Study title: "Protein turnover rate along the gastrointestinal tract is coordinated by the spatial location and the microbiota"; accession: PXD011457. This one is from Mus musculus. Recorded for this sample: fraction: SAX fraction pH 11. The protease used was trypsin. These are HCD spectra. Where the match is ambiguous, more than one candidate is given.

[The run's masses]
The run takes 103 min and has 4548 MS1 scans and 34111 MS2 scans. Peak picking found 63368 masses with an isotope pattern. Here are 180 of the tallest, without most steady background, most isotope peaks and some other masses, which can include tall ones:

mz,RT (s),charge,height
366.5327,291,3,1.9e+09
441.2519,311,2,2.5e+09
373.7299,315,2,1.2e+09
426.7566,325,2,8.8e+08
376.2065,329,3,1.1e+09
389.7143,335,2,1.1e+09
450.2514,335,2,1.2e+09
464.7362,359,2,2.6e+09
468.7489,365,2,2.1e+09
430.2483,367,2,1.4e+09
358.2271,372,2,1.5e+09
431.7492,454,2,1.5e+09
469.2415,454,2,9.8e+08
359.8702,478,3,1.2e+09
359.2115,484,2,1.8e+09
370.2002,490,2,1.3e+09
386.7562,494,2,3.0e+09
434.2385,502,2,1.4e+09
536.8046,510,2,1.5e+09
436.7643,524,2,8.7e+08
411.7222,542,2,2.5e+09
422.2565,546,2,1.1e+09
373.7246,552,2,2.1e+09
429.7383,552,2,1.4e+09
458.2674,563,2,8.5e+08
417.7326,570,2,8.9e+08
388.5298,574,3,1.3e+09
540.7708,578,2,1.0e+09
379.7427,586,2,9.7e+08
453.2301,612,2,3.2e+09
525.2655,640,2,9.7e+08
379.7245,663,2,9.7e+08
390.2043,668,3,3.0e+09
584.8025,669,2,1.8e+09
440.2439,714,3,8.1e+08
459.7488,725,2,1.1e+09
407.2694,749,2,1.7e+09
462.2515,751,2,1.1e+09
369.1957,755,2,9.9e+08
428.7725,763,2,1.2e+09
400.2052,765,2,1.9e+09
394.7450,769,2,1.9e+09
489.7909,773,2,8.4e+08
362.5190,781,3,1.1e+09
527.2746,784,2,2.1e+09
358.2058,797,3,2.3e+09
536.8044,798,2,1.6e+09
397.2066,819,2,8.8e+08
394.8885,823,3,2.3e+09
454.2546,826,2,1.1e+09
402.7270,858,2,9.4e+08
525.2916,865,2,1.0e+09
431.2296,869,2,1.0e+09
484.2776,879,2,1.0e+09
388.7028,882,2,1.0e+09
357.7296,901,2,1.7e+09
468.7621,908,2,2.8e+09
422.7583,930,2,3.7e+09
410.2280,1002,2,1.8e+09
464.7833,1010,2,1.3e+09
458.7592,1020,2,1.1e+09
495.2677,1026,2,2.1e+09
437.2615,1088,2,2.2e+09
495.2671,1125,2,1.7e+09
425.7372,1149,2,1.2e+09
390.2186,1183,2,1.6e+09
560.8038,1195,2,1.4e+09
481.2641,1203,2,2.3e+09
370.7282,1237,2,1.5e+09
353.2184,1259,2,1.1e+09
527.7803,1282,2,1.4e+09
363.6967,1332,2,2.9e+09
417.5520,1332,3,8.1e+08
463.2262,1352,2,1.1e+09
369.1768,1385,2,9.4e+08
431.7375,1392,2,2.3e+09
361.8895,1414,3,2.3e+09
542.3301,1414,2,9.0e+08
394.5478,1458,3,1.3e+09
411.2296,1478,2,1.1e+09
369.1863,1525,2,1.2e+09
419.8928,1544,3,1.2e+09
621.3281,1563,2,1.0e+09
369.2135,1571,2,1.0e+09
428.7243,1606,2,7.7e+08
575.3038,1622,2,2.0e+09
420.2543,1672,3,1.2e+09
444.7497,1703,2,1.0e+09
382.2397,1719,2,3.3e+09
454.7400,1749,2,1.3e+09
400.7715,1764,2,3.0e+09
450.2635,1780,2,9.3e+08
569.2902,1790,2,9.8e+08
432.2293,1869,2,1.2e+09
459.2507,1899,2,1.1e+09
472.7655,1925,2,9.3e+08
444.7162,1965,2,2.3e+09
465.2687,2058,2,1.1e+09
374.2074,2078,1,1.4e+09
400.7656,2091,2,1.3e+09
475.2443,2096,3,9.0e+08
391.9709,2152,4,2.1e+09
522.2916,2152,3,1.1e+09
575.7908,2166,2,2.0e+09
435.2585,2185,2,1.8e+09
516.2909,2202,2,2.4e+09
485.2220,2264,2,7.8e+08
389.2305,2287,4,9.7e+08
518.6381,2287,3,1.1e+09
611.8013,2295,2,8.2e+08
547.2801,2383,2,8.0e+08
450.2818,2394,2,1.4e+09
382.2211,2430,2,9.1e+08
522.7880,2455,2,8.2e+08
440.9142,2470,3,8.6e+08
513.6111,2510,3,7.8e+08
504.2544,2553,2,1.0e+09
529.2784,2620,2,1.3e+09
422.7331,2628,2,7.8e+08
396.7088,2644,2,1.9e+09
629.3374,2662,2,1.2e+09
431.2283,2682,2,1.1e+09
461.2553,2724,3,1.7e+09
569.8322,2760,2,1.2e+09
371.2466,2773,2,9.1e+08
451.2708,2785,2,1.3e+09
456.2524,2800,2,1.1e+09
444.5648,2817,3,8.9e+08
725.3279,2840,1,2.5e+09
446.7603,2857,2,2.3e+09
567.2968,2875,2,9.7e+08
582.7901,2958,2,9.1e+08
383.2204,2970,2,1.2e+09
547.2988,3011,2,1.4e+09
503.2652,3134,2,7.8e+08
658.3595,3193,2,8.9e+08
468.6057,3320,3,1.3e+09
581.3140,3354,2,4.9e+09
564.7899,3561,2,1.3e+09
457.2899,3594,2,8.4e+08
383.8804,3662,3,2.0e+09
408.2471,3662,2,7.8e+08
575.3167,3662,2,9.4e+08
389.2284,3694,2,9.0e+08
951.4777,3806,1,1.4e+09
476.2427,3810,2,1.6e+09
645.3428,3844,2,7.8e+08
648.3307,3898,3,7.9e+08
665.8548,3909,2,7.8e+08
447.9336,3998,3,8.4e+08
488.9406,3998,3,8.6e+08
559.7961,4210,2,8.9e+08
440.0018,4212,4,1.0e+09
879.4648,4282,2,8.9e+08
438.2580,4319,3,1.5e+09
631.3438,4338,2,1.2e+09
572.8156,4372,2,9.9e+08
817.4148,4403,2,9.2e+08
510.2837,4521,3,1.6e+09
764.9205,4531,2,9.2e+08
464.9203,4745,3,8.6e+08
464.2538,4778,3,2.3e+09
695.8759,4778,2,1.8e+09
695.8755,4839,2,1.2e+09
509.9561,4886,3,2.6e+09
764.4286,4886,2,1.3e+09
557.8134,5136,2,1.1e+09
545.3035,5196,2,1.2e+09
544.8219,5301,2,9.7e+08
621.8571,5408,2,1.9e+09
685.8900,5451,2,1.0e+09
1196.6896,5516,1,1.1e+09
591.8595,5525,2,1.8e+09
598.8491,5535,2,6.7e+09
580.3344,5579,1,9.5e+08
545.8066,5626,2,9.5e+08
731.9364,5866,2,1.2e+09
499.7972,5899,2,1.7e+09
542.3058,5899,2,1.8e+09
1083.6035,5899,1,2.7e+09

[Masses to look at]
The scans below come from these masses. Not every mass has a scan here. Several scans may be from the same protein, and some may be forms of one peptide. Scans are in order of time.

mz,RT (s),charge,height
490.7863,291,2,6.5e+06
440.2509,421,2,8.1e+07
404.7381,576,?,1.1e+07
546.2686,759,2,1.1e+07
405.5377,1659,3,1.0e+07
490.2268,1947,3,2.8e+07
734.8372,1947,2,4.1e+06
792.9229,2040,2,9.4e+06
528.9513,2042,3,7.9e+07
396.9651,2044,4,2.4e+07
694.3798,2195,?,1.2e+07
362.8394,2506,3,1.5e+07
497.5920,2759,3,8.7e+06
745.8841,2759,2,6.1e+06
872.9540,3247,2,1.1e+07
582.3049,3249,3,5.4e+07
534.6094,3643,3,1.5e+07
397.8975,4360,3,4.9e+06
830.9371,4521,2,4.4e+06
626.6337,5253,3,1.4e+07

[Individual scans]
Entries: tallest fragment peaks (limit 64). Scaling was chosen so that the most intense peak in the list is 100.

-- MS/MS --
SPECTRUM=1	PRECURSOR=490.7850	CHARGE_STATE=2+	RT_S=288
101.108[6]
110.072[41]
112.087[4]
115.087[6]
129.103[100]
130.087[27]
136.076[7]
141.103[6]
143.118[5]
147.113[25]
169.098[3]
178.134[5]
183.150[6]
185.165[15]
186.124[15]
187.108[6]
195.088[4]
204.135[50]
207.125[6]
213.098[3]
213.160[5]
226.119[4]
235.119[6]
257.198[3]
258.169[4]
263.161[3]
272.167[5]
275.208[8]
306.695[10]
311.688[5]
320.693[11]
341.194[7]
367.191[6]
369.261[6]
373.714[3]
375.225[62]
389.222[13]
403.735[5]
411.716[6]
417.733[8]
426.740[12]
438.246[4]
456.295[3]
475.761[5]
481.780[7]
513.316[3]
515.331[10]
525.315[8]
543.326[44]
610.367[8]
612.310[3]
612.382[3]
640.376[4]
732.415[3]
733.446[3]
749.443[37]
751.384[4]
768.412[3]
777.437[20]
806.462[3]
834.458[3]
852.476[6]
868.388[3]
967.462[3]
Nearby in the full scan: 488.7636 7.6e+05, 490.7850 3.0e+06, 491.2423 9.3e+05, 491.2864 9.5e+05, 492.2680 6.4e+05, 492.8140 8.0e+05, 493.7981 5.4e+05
Peak labels:
y1-H2O: 129.103
y2: 204.135
b5: 543.326
imm. H: 110.072
a7: 749.443
y1-NH3: 130.087
y1: 147.113
b7: 777.437
a2: 185.165
y2-H2O: 186.124
b7++: 389.222
b6++: 320.693
a5: 515.331
b8++: 417.733
b5-H2O: 525.315
p-H2O++: 481.780
y3: 341.194
int PH-CO: 207.125
imm. K: 101.108
b3: 369.261
int PH: 235.119
y2-NH3: 187.108
b5++: 272.167
b6-H2O++: 311.688
b2: 213.160
y7-NH3: 751.384
int HG: 195.088
imm. R-NH3: 112.087
b6: 640.376
y4: 438.246
b4: 456.295
a6: 612.382
b8: 834.458
y6: 612.310
a8: 806.462
y7: 768.412
b5-H2O++: 263.161
Shortlist:
  LVRSSPHGK: 99%
Protein: Crk-like protein (Crkl, P47941)

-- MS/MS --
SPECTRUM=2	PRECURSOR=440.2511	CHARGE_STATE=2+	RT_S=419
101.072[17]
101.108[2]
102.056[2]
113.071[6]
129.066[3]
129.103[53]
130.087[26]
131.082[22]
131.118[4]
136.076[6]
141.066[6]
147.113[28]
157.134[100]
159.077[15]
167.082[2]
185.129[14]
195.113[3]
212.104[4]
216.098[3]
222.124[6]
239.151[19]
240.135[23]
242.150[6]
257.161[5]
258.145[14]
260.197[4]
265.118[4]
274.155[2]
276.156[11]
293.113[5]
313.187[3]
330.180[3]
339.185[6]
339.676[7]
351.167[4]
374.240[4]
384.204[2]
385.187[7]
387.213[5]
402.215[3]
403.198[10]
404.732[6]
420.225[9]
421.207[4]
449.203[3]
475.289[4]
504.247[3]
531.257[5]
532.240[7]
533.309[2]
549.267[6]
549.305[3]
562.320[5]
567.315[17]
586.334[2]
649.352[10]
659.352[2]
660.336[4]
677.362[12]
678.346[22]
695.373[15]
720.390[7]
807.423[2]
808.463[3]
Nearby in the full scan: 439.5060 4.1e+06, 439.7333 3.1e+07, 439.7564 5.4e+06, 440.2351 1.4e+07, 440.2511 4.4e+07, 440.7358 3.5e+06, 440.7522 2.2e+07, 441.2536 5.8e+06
Peak labels:
a2: 157.134
y1-H2O: 129.103
y1: 147.113
y1-NH3: 130.087
y5-NH3: 678.346
imm. Q: 101.072
y4: 567.315
y5: 695.373
y2-H2O: 258.145
b2: 185.129
y5-H2O: 677.362
y2: 276.156
int QKY: 420.225
y5-NH3++: 339.676
imm. Y: 136.076
y6++: 404.732
int LQ: 242.150
int QKYE: 549.267
y5-H2O++: 339.185
int YE: 293.113
int QK: 257.161
int YE-CO: 265.118
y3-H2O: 421.207
y6: 808.463
b3: 313.187
y4-H2O: 549.305
imm. E: 102.056
int LQKY: 533.309
b5-H2O: 586.334
imm. K: 101.108
Shortlist:
  ALQKYEK: 98%
Protein: T-complex protein 1 subunit epsilon (Cct5, P80316)

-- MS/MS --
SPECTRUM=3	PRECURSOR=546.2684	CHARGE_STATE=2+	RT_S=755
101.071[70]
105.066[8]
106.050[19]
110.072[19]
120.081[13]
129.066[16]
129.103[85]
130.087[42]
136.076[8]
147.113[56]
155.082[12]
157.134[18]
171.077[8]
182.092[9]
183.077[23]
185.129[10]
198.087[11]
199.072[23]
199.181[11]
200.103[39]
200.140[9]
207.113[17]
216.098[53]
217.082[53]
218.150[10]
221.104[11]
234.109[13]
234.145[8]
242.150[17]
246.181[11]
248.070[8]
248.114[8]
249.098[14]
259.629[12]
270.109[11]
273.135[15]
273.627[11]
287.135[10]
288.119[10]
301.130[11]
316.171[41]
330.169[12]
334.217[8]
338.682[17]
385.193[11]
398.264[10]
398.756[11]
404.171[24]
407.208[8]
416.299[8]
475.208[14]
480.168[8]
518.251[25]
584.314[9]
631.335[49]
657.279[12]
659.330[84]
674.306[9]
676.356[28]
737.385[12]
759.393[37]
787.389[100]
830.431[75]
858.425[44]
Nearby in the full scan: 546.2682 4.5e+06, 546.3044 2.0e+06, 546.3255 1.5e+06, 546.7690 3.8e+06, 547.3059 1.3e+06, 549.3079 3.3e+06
Peak labels:
b7: 787.389
b6: 659.330
a8: 830.431
imm. Q: 101.071
y2-NH3: 217.082
y2-H2O: 216.098
a6: 631.335
b8: 858.425
a7: 759.393
b3: 404.171
y1: 106.050
b4: 475.208
y2: 234.109
b6++: 330.169
b5++: 273.627
b7-H2O++: 385.193
y3-NH3: 288.119
y3-H2O: 287.135
b2: 248.070
Shortlist:
  SC[+57.0215]RAALQAQS: 99%
Protein: Growth hormone-regulated TBC protein 1 (Grtp1, Q9D3N8)

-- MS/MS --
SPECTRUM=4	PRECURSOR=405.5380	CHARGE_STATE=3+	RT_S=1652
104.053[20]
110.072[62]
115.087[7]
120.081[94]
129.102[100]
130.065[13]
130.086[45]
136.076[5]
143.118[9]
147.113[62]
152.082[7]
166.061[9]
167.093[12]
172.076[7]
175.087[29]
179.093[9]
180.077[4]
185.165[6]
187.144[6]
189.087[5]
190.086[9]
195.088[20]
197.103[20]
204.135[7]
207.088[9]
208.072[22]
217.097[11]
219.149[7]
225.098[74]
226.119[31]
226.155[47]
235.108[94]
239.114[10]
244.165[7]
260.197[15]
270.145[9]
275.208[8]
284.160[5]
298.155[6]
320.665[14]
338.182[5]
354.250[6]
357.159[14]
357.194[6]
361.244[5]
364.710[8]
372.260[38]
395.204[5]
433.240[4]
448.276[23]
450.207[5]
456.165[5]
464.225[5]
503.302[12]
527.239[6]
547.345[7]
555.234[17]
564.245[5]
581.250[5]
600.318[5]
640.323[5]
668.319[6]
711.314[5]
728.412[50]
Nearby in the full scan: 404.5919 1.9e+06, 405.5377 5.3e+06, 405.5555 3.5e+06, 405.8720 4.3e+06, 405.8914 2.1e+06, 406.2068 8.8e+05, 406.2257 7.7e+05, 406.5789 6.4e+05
Peak labels:
y1-H2O: 129.102
a2: 235.108
imm. F: 120.081
int SH: 225.098
imm. H: 110.072
y1: 147.113
y6: 728.412
int PK: 226.155
y1-NH3: 130.086
y3: 372.260
int PQ: 226.119
int SH-CO: 197.103
imm. M: 104.053
int PQM: 357.159
y4: 503.302
int SH-H2O: 207.088
y6++: 364.710
y2: 275.208
int MPK: 357.194
y3-H2O: 354.250
int SHPQ: 450.207
y7++: 433.240
Shortlist:
  DFSHPQMPKK: 99%
Protein: T-complex protein 1 subunit epsilon (Cct5, P80316)
Probable co-eluting peptide: VTHGC[+57.0215]IVSTIK [z=3] - y2 260.197, b3 338.182, y3 361.244, b4 395.204, y4 448.276, y5 547.345, b5 555.234, b6 668.319

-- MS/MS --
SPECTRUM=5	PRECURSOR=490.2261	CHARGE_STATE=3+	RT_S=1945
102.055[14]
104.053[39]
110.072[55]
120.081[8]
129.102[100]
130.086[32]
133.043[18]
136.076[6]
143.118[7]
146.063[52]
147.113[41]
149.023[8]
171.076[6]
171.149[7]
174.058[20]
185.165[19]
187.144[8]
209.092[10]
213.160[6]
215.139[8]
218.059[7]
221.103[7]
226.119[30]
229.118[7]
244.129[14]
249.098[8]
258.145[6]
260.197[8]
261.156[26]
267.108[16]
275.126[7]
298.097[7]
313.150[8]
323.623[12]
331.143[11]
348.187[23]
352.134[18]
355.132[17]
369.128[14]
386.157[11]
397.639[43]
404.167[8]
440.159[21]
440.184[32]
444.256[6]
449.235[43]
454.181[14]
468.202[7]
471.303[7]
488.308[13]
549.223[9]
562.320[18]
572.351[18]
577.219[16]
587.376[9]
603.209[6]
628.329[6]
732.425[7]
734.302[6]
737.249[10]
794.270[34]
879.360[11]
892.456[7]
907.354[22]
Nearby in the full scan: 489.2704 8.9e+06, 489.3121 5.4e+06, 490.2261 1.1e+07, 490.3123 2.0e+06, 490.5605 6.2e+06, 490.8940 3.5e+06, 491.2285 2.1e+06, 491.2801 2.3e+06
Peak labels:
y1-H2O: 129.102
imm. H: 110.072
a1: 146.063
b6++: 397.639
y4: 449.235
y1: 147.113
imm. M: 104.053
b6: 794.270
y1-NH3: 130.086
y2: 261.156
y3: 348.187
b7: 907.354
b3: 440.159
b1: 174.058
y5: 562.320
imm. C(cam): 133.043
b4: 577.219
int EH: 267.108
imm. E: 102.055
b5++: 369.128
b7++: 454.181
y2-NH3: 244.129
int C[+57.0215]GL: 331.143
a7: 879.360
int EHH-H2O: 386.157
b5: 737.249
a4: 549.223
int IT: 215.139
int EHH: 404.167
int IT-CO: 187.144
int EH-H2O: 249.098
int HH: 275.126
int HC[+57.0215]GL: 468.202
int HC[+57.0215]: 298.097
int C[+57.0215]G: 218.059
y8: 892.456
y7: 732.425
Shortlist:
  [+42.0106]-MEHHC[+57.0215]GLITSNK: 99%
Protein: von Willebrand factor A domain-containing protein 5A (Vwa5a, Q99KC8)

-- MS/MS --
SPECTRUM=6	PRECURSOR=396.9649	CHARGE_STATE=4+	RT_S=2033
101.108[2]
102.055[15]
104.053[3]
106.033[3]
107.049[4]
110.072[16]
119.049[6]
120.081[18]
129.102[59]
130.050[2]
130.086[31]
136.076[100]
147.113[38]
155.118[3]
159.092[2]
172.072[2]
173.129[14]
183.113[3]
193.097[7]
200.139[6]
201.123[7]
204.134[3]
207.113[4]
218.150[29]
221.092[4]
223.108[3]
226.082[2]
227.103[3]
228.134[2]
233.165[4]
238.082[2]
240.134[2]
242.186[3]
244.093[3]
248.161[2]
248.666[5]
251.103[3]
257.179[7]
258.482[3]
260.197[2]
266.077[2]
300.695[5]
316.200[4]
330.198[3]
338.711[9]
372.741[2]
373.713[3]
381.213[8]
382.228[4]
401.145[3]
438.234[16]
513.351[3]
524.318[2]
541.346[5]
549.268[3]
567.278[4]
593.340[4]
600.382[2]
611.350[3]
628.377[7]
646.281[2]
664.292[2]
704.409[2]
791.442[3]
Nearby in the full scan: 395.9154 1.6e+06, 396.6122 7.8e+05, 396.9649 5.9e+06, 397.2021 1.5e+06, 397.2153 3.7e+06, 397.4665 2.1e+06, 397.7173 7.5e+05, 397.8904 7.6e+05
Peak labels:
imm. Y: 136.076
b2++: 129.102
y1: 147.113
y1-NH3: 130.086
y2: 218.150
y4: 438.234
imm. E: 102.055
y3: 381.213
int GY-CO: 193.097
y2-NH3: 201.123
y2-H2O: 200.139
b5: 541.346
y5: 567.278
int GY: 221.092
b7: 791.442
int YS-CO: 223.108
int YS: 251.103
a5: 513.351
int NE: 244.093
y5-H2O: 549.268
y6-NH3: 664.292
a1: 101.108
int NI: 228.134
b5-NH3: 524.318
b6: 704.409
int GN: 172.072
int NE-H2O: 226.082
Shortlist:
  KKGNIYSLNEGYAK: 99%
Protein: Fructose-1,6-bisphosphatase 1 (Fbp1, Q9QXD6)

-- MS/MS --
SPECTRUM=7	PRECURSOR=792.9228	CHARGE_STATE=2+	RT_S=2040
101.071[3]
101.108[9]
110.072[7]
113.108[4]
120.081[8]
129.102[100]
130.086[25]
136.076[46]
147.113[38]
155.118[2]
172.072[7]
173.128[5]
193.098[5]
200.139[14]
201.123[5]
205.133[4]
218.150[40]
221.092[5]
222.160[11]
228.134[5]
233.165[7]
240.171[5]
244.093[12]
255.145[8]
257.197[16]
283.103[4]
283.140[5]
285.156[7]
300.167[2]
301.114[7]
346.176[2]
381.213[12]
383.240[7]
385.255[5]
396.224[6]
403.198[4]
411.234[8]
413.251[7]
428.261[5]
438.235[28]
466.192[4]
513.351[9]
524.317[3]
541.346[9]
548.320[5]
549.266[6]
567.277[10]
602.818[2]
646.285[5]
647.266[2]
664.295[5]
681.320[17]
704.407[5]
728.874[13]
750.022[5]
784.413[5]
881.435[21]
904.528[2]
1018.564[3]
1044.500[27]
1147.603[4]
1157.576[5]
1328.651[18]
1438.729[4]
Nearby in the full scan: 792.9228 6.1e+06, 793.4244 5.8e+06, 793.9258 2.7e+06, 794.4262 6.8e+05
The same neutral mass as scan 6, at another charge and at about the same time. Shared peaks include that scan's b5, b6, y1, y2, y3, y4 and y5.
Peak labels:
y1-H2O: 129.102
imm. Y: 136.076
y2: 218.150
y1: 147.113
y4: 438.235
y9: 1044.500
y1-NH3: 130.086
y8: 881.435
y12: 1328.651
y6: 681.320
b2: 257.197
y2-H2O: 200.139
y13++: 728.874
int NE: 244.093
y3: 381.213
y5: 567.277
a5: 513.351
a1: 101.108
b5: 541.346
b4-NH3: 411.234
int GNI: 285.156
int NEG: 301.114
int GN: 172.072
int KGNI: 413.251
y5-H2O: 549.266
b7++: 396.224
y2-NH3: 201.123
b2-NH3: 240.171
int NI: 228.134
int GY-CO: 193.098
int GY: 221.092
b6: 704.407
b4: 428.261
p-NH3++: 784.413
y10: 1157.576
y6-NH3: 664.295
int NEG-H2O: 283.103
b10: 1147.603
b13: 1438.729
b9: 1018.564
b5-NH3: 524.317
b8: 904.528
int KGN: 300.167
b11++: 602.818
Shortlist:
  KKGNIYSLNEGYAK: 99%
Protein: Fructose-1,6-bisphosphatase 1 (Fbp1, Q9QXD6)

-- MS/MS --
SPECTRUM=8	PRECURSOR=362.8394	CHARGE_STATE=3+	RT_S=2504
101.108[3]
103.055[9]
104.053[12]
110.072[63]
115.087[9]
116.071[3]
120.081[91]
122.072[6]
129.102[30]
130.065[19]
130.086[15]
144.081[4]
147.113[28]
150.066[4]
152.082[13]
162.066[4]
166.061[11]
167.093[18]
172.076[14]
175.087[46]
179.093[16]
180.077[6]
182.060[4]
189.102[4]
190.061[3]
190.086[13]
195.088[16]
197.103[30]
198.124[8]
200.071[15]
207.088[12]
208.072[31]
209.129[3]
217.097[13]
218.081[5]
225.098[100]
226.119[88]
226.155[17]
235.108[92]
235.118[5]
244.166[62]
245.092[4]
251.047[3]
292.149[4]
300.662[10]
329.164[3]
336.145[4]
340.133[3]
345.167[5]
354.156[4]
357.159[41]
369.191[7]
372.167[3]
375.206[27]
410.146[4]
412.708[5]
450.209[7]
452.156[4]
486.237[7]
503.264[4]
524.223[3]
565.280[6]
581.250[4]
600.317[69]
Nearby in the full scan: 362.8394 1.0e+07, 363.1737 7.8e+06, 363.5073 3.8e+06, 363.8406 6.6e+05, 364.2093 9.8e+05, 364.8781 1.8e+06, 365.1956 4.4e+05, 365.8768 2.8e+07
Against scan 4, the neutral mass is about 128.10 Da lighter. Recurring here: scan 4's y1. Shifted by that mass, divided by the ion's charge: that scan's y3 to 244.166 (y2 here), y4 to 375.206 (y3 here), y6 to 600.317 (y5 here), y6++ to 300.662 (y5++ here), y7++ to 369.191 (y6++ here).
Peak labels:
int SH: 225.098
a2: 235.108
imm. F: 120.081
int PQ: 226.119
y5: 600.317
imm. H: 110.072
y2: 244.166
int PQM: 357.159
int SH-CO: 197.103
y1-H2O: 129.102
y1: 147.113
y3: 375.206
y2-H2O: 226.155
y1-NH3: 130.086
imm. M: 104.053
int SH-H2O: 207.088
y5++: 300.662
int PQ-CO: 198.124
y6++: 369.191
y8++: 486.237
int SHPQ: 450.209
y7++: 412.708
int HP: 235.118
y5-NH3++: 292.149
int FSH-H2O: 354.156
b2-H2O: 245.092
y4: 503.264
imm. K: 101.108
int FSH: 372.167
Shortlist:
  DFSHPQMPK: 99%
Protein: T-complex protein 1 subunit epsilon (Cct5, P80316)

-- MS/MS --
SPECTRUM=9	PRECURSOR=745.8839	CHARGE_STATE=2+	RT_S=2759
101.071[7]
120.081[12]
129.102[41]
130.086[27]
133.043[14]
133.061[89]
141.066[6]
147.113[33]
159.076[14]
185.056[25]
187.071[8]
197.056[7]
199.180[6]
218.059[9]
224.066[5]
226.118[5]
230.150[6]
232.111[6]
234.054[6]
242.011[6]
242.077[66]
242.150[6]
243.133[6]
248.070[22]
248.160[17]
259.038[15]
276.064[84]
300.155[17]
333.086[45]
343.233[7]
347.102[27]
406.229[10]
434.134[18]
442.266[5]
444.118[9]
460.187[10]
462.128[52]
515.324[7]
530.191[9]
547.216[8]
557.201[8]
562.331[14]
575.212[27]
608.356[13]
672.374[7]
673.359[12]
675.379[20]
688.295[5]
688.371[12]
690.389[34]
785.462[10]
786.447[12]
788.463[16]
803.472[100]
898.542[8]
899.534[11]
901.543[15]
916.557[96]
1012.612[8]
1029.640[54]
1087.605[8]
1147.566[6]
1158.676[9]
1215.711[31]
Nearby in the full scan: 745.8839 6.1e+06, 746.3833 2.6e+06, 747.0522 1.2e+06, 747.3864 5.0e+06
Peak labels:
y7: 803.472
y8: 916.557
b2: 276.064
y9: 1029.640
b4: 462.128
b3: 333.086
y1-H2O: 129.102
y6: 690.389
y1: 147.113
y11: 1215.711
y1-NH3: 130.086
b5: 575.212
int C[+57.0215]GE: 347.102
a2: 248.070
a4: 434.134
int GEL: 300.155
y2: 248.160
int GT: 159.076
imm. C(cam): 133.043
y5: 562.331
y11++: 608.356
y7-NH3: 786.447
y12++: 688.371
y6-NH3: 673.359
y8-NH3: 899.534
y4: 406.229
int C[+57.0215]GEL: 460.187
y7-H2O: 785.462
y10: 1158.676
b4-H2O: 444.118
int C[+57.0215]G: 218.059
b5-H2O: 557.201
a5: 547.216
int GE: 187.071
y9-NH3: 1012.612
y8-H2O: 898.542
y6-H2O: 672.374
imm. Q: 101.071
y9++: 515.324
int EL: 243.133
int GT-H2O: 141.066
int LQ: 242.150
y2-H2O: 230.150
b6: 688.295
Shortlist:
  DC[+57.0215]GELILQRGTTK: 99%
Protein: Serine hydrolase-like protein (Serhl, Q9EPB5)

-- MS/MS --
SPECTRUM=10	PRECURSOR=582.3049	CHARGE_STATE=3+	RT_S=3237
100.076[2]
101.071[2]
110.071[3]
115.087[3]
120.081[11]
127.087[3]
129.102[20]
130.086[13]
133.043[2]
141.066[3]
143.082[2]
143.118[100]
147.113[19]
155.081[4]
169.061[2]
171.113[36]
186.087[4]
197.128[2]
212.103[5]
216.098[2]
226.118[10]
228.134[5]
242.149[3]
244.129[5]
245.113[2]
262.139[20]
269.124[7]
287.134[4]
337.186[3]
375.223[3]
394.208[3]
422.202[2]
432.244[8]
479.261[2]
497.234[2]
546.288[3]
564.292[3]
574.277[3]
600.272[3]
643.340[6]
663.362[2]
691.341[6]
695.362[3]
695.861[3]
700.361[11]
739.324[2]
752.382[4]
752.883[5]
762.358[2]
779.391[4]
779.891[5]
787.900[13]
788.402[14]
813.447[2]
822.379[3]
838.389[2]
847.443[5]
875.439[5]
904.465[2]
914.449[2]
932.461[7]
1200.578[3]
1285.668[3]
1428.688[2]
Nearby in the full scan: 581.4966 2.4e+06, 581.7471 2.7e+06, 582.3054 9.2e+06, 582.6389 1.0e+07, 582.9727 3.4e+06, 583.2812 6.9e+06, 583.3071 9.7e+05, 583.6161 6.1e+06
Peak labels:
a2: 143.118
b2: 171.113
y2: 262.139
y1-H2O: 129.102
y1: 147.113
y15++ iso1: 788.402
y15++: 787.900
y1-NH3: 130.086
y7: 700.361
y4: 432.244
b9: 932.461
int GPN: 269.124
y6: 643.340
y2-H2O: 244.129
int PN: 212.103
y14++ iso1: 752.883
y15-NH3++ iso1: 779.891
int AN: 186.087
int GP: 155.081
y15-NH3++: 779.391
int ANT: 287.134
y14++: 752.382
y3: 375.223
y13++ iso1: 695.861
b3: 242.149
y13++: 695.362
int GP-CO: 127.087
y5: 546.288
y8: 813.447
y2-NH3: 245.113
int PNGLD: 497.234
b9-H2O: 914.449
a9: 904.465
int NT: 216.098
Shortlist:
  AVANTMRTSLGPNGLDK: 99%
Protein: T-complex protein 1 subunit epsilon (Cct5, P80316)

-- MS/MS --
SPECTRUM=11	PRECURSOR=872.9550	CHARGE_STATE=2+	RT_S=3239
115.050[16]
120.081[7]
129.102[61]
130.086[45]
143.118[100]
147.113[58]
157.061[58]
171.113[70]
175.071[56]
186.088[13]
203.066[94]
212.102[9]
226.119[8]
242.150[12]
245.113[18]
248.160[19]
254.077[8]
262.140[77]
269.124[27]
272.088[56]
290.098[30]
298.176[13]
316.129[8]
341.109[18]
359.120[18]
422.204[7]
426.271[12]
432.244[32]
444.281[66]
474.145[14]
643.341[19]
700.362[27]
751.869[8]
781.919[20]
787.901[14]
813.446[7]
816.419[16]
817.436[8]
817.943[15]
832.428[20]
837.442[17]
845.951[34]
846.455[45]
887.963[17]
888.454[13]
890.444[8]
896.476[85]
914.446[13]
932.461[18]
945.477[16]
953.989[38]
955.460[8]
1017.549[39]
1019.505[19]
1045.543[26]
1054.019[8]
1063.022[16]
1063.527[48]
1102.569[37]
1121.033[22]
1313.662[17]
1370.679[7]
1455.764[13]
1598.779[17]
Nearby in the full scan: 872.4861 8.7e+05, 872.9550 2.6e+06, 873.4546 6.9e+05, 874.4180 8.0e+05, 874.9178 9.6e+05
Same neutral mass as scan 10, in a different charge state and at about the same time. Shared peaks include scan 10's b9, y1, y2, y4, y6, y7, y8 and y15++.
Peak labels:
a2: 143.118
y2: 262.140
b2: 171.113
y1-H2O: 129.102
y1: 147.113
y1-NH3: 130.086
a10: 1017.549
b11: 1102.569
y4: 432.244
int GPN: 269.124
y7: 700.362
b10: 1045.543
y6: 643.341
y2-NH3: 245.113
b9: 932.461
y16++: 837.442
b13: 1313.662
y15++: 787.901
b9-H2O: 914.446
b3: 242.150
b14: 1370.679
y8: 813.446
Shortlist:
  AVANTMRTSLGPNGLDK: 99%
Protein: T-complex protein 1 subunit epsilon (Cct5, P80316)

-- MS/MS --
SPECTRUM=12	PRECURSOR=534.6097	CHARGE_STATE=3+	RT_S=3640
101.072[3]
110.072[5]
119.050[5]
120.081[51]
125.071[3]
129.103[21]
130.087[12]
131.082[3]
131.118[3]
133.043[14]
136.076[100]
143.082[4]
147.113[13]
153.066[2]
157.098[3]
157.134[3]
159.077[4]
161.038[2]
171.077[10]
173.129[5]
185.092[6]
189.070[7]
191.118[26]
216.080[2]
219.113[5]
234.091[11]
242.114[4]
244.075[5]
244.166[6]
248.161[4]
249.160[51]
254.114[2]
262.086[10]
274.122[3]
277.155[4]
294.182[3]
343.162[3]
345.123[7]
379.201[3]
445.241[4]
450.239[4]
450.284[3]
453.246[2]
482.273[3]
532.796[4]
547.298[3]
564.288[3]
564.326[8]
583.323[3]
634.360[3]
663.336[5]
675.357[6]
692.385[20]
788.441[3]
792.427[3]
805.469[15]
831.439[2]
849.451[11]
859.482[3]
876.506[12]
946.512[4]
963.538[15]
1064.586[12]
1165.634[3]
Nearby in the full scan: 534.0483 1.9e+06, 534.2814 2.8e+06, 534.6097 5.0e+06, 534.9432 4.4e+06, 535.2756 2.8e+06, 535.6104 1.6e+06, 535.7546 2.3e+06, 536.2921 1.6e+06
Peak labels:
imm. Y: 136.076
imm. F: 120.081
a2: 249.160
y1-H2O: 129.103
y5: 692.385
y6: 805.469
y8: 963.538
imm. C(cam): 133.043
y1: 147.113
y7: 876.506
y1-NH3: 130.087
y9: 1064.586
int C[+57.0215]T-CO: 234.091
int C[+57.0215]T: 262.086
y4: 564.326
y5-NH3: 675.357
int C[+57.0215]T-H2O: 244.075
y11++: 663.336
b2: 277.155
y8-NH3: 946.512
y9++: 532.796
int SA: 159.077
int SA-CO: 131.082
y8++: 482.273
y10: 1165.634
y7-NH3: 859.482
y6-NH3: 788.441
imm. Q: 101.072
int IC[+57.0215]: 274.122
y2: 294.182
y3: 450.284
y4-NH3: 547.298
y10++: 583.323
Shortlist:
  YIC[+57.0215]TTSAIQNRFK: 99%
Protein: ATP-citrate synthase (Acly, Q91V92)

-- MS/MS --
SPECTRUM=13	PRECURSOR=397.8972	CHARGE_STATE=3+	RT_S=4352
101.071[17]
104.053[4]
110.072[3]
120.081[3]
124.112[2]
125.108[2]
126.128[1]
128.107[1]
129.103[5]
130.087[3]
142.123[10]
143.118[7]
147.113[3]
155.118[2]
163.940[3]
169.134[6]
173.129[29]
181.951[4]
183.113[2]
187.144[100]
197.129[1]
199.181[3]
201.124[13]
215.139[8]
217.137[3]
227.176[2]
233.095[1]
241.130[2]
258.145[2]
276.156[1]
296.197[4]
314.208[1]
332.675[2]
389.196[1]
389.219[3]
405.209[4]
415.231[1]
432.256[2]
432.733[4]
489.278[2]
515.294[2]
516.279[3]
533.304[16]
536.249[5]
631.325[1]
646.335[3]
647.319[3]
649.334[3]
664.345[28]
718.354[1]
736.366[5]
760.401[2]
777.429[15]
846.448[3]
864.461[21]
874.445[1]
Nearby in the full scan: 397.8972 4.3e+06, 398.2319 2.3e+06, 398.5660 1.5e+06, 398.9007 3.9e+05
Peak labels:
a2: 187.144
int LS-CO: 173.129
y5: 664.345
y7: 864.461
y4: 533.304
y6: 777.429
int LS: 201.124
b2: 215.139
y1-H2O: 129.103
imm. M: 104.053
int ILS-H2O: 296.197
y7++: 432.733
y1: 147.113
int IL-CO: 199.181
y6++: 389.219
y1-NH3: 130.087
y5-NH3: 647.319
y4-NH3: 516.279
y5-H2O: 646.335
y7-H2O: 846.448
y8++: 489.278
y6-NH3: 760.401
y2-H2O: 258.145
y3: 432.256
int LS-H2O: 183.113
y4-H2O: 515.294
int IL: 227.176
y5++: 332.675
int MTR: 389.196
b2-H2O: 197.129
y3-NH3: 415.231
y2: 276.156
int ILS: 314.208
int MT: 233.095
Shortlist:
  TILSLMTREK: 99%
Protein: ATP-citrate synthase (Acly, Q91V92)

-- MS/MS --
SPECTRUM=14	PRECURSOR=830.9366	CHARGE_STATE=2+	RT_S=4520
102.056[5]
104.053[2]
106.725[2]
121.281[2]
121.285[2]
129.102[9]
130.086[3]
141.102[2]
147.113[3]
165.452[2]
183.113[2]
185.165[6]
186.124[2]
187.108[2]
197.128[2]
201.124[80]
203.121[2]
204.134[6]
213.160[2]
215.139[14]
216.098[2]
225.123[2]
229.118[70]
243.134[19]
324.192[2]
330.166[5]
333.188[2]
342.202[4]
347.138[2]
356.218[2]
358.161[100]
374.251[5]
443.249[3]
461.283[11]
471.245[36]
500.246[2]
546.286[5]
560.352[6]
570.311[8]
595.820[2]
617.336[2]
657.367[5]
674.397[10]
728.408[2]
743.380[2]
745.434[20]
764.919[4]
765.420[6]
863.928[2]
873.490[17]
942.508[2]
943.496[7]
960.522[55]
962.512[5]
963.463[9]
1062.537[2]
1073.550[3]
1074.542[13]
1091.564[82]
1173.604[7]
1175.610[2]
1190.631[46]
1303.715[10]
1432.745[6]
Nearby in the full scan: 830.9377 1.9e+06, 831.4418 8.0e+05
Peak labels:
b3: 358.161
y10: 1091.564
a2: 201.124
b2: 229.118
y9: 960.522
y11: 1190.631
b4: 471.245
y7: 745.434
int IE: 243.134
y8: 873.490
int IE-CO: 215.139
y10-NH3: 1074.542
y4: 461.283
y12: 1303.715
y6: 674.397
y1-H2O: 129.102
b5: 570.311
y9-NH3: 943.496
y11-NH3: 1173.604
y5: 560.352
y14-NH3++ iso1: 765.420
int LV-CO: 185.165
imm. E: 102.056
y3: 374.251
y10++: 546.286
y6-NH3: 657.367
a3: 330.166
int ELV: 342.202
y14-NH3++: 764.919
y1-NH3: 130.086
y10-H2O: 1073.550
a4: 443.249
y1: 147.113
y11++: 595.820
imm. M: 104.053
int SQ: 216.098
y9-H2O: 942.508
int IE-H2O: 225.123
int ELV-H2O: 324.192
int LV: 213.160
int MSQ: 347.138
y7-NH3: 728.408
int VS: 187.108
int IEL: 356.218
Shortlist:
  DIELVMSQANVSRAK: 99%
Protein: Nascent polypeptide-associated complex subunit alpha (Naca, Q60817)

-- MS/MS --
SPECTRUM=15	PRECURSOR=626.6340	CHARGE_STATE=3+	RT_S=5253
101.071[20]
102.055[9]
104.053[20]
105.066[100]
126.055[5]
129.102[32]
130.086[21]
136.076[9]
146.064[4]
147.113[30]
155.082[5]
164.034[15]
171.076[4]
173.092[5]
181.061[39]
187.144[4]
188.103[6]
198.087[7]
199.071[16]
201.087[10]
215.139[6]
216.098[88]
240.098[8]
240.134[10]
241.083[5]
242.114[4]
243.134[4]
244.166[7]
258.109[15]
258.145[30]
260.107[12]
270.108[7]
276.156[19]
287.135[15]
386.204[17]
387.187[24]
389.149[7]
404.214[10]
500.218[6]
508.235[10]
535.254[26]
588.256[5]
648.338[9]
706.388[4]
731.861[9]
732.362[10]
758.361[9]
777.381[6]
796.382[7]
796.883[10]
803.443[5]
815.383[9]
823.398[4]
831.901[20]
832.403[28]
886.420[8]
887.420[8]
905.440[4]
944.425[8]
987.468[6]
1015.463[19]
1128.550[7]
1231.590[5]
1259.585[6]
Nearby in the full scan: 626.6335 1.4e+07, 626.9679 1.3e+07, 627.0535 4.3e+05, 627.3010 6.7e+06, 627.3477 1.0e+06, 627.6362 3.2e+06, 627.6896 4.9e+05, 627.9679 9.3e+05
Peak labels:
b2: 216.098
y1-H2O: 129.102
y1: 147.113
y2-H2O: 258.145
y14++ iso1: 832.403
y4: 535.254
y3-NH3: 387.187
y1-NH3: 130.086
imm. M: 104.053
y14++: 831.901
imm. Q: 101.071
y2: 276.156
y3-H2O: 386.204
b2-NH3: 199.071
int QE: 258.109
b3: 287.135
int MQ: 260.107
int AE: 201.087
y13++ iso1: 796.883
y3: 404.214
y12++ iso1: 732.362
y12++: 731.861
y5: 648.338
imm. E: 102.055
int QE-H2O: 240.098
b2-H2O: 198.087
y13++: 796.382
int MQE: 389.149
b3-NH3: 270.108
int EI-CO: 215.139
y6: 777.381
a2: 188.103
int AE-CO: 173.092
int EI: 243.134
y7: 905.440
Shortlist:
  SQAEAC[+57.0215]RAVQEIMQEK: 99%
Protein: Trifunctional purine biosynthetic protein adenosine-3 (Gart, Q64737)

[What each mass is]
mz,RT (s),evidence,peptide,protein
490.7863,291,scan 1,LVRSSPHGK,Crkl
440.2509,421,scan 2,ALQKYEK,Cct5
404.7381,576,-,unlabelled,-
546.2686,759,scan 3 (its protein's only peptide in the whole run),SC[+57.0215]RAALQAQS,Grtp1 (rests on one peptide)
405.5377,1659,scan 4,DFSHPQMPKK,Cct5
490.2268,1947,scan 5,[+42.0106]-MEHHC[+57.0215]GLITSNK,Vwa5a
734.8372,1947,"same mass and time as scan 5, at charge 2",[+42.0106]-MEHHC[+57.0215]GLITSNK,Vwa5a
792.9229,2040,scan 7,KKGNIYSLNEGYAK,Fbp1
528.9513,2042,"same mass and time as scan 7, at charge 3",KKGNIYSLNEGYAK,Fbp1
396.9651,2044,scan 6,KKGNIYSLNEGYAK,Fbp1
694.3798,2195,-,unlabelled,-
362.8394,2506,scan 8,DFSHPQMPK,Cct5
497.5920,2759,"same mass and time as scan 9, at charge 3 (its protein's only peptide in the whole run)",DC[+57.0215]GELILQRGTTK,Serhl (rests on one peptide)
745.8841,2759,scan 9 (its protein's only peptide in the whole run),DC[+57.0215]GELILQRGTTK,Serhl (rests on one peptide)
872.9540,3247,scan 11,AVANTMRTSLGPNGLDK,Cct5
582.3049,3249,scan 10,AVANTMRTSLGPNGLDK,Cct5
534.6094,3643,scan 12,YIC[+57.0215]TTSAIQNRFK,Acly
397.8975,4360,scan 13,TILSLMTREK,Acly
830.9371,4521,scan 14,DIELVMSQANVSRAK,Naca
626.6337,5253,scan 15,SQAEAC[+57.0215]RAVQEIMQEK,Gart

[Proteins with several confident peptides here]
- Scans 2, 4, 8, 10 and 11: 4 peptides of T-complex protein 1 subunit epsilon (Cct5, P80316). These scans cover residues 43-59, 233-242 and 276-282 of its 541 residues.
- Scans 12 and 13: 2 peptides of ATP-citrate synthase (Acly, Q91V92). These scans cover residues 18-30 and 322-331 of its 1091 residues.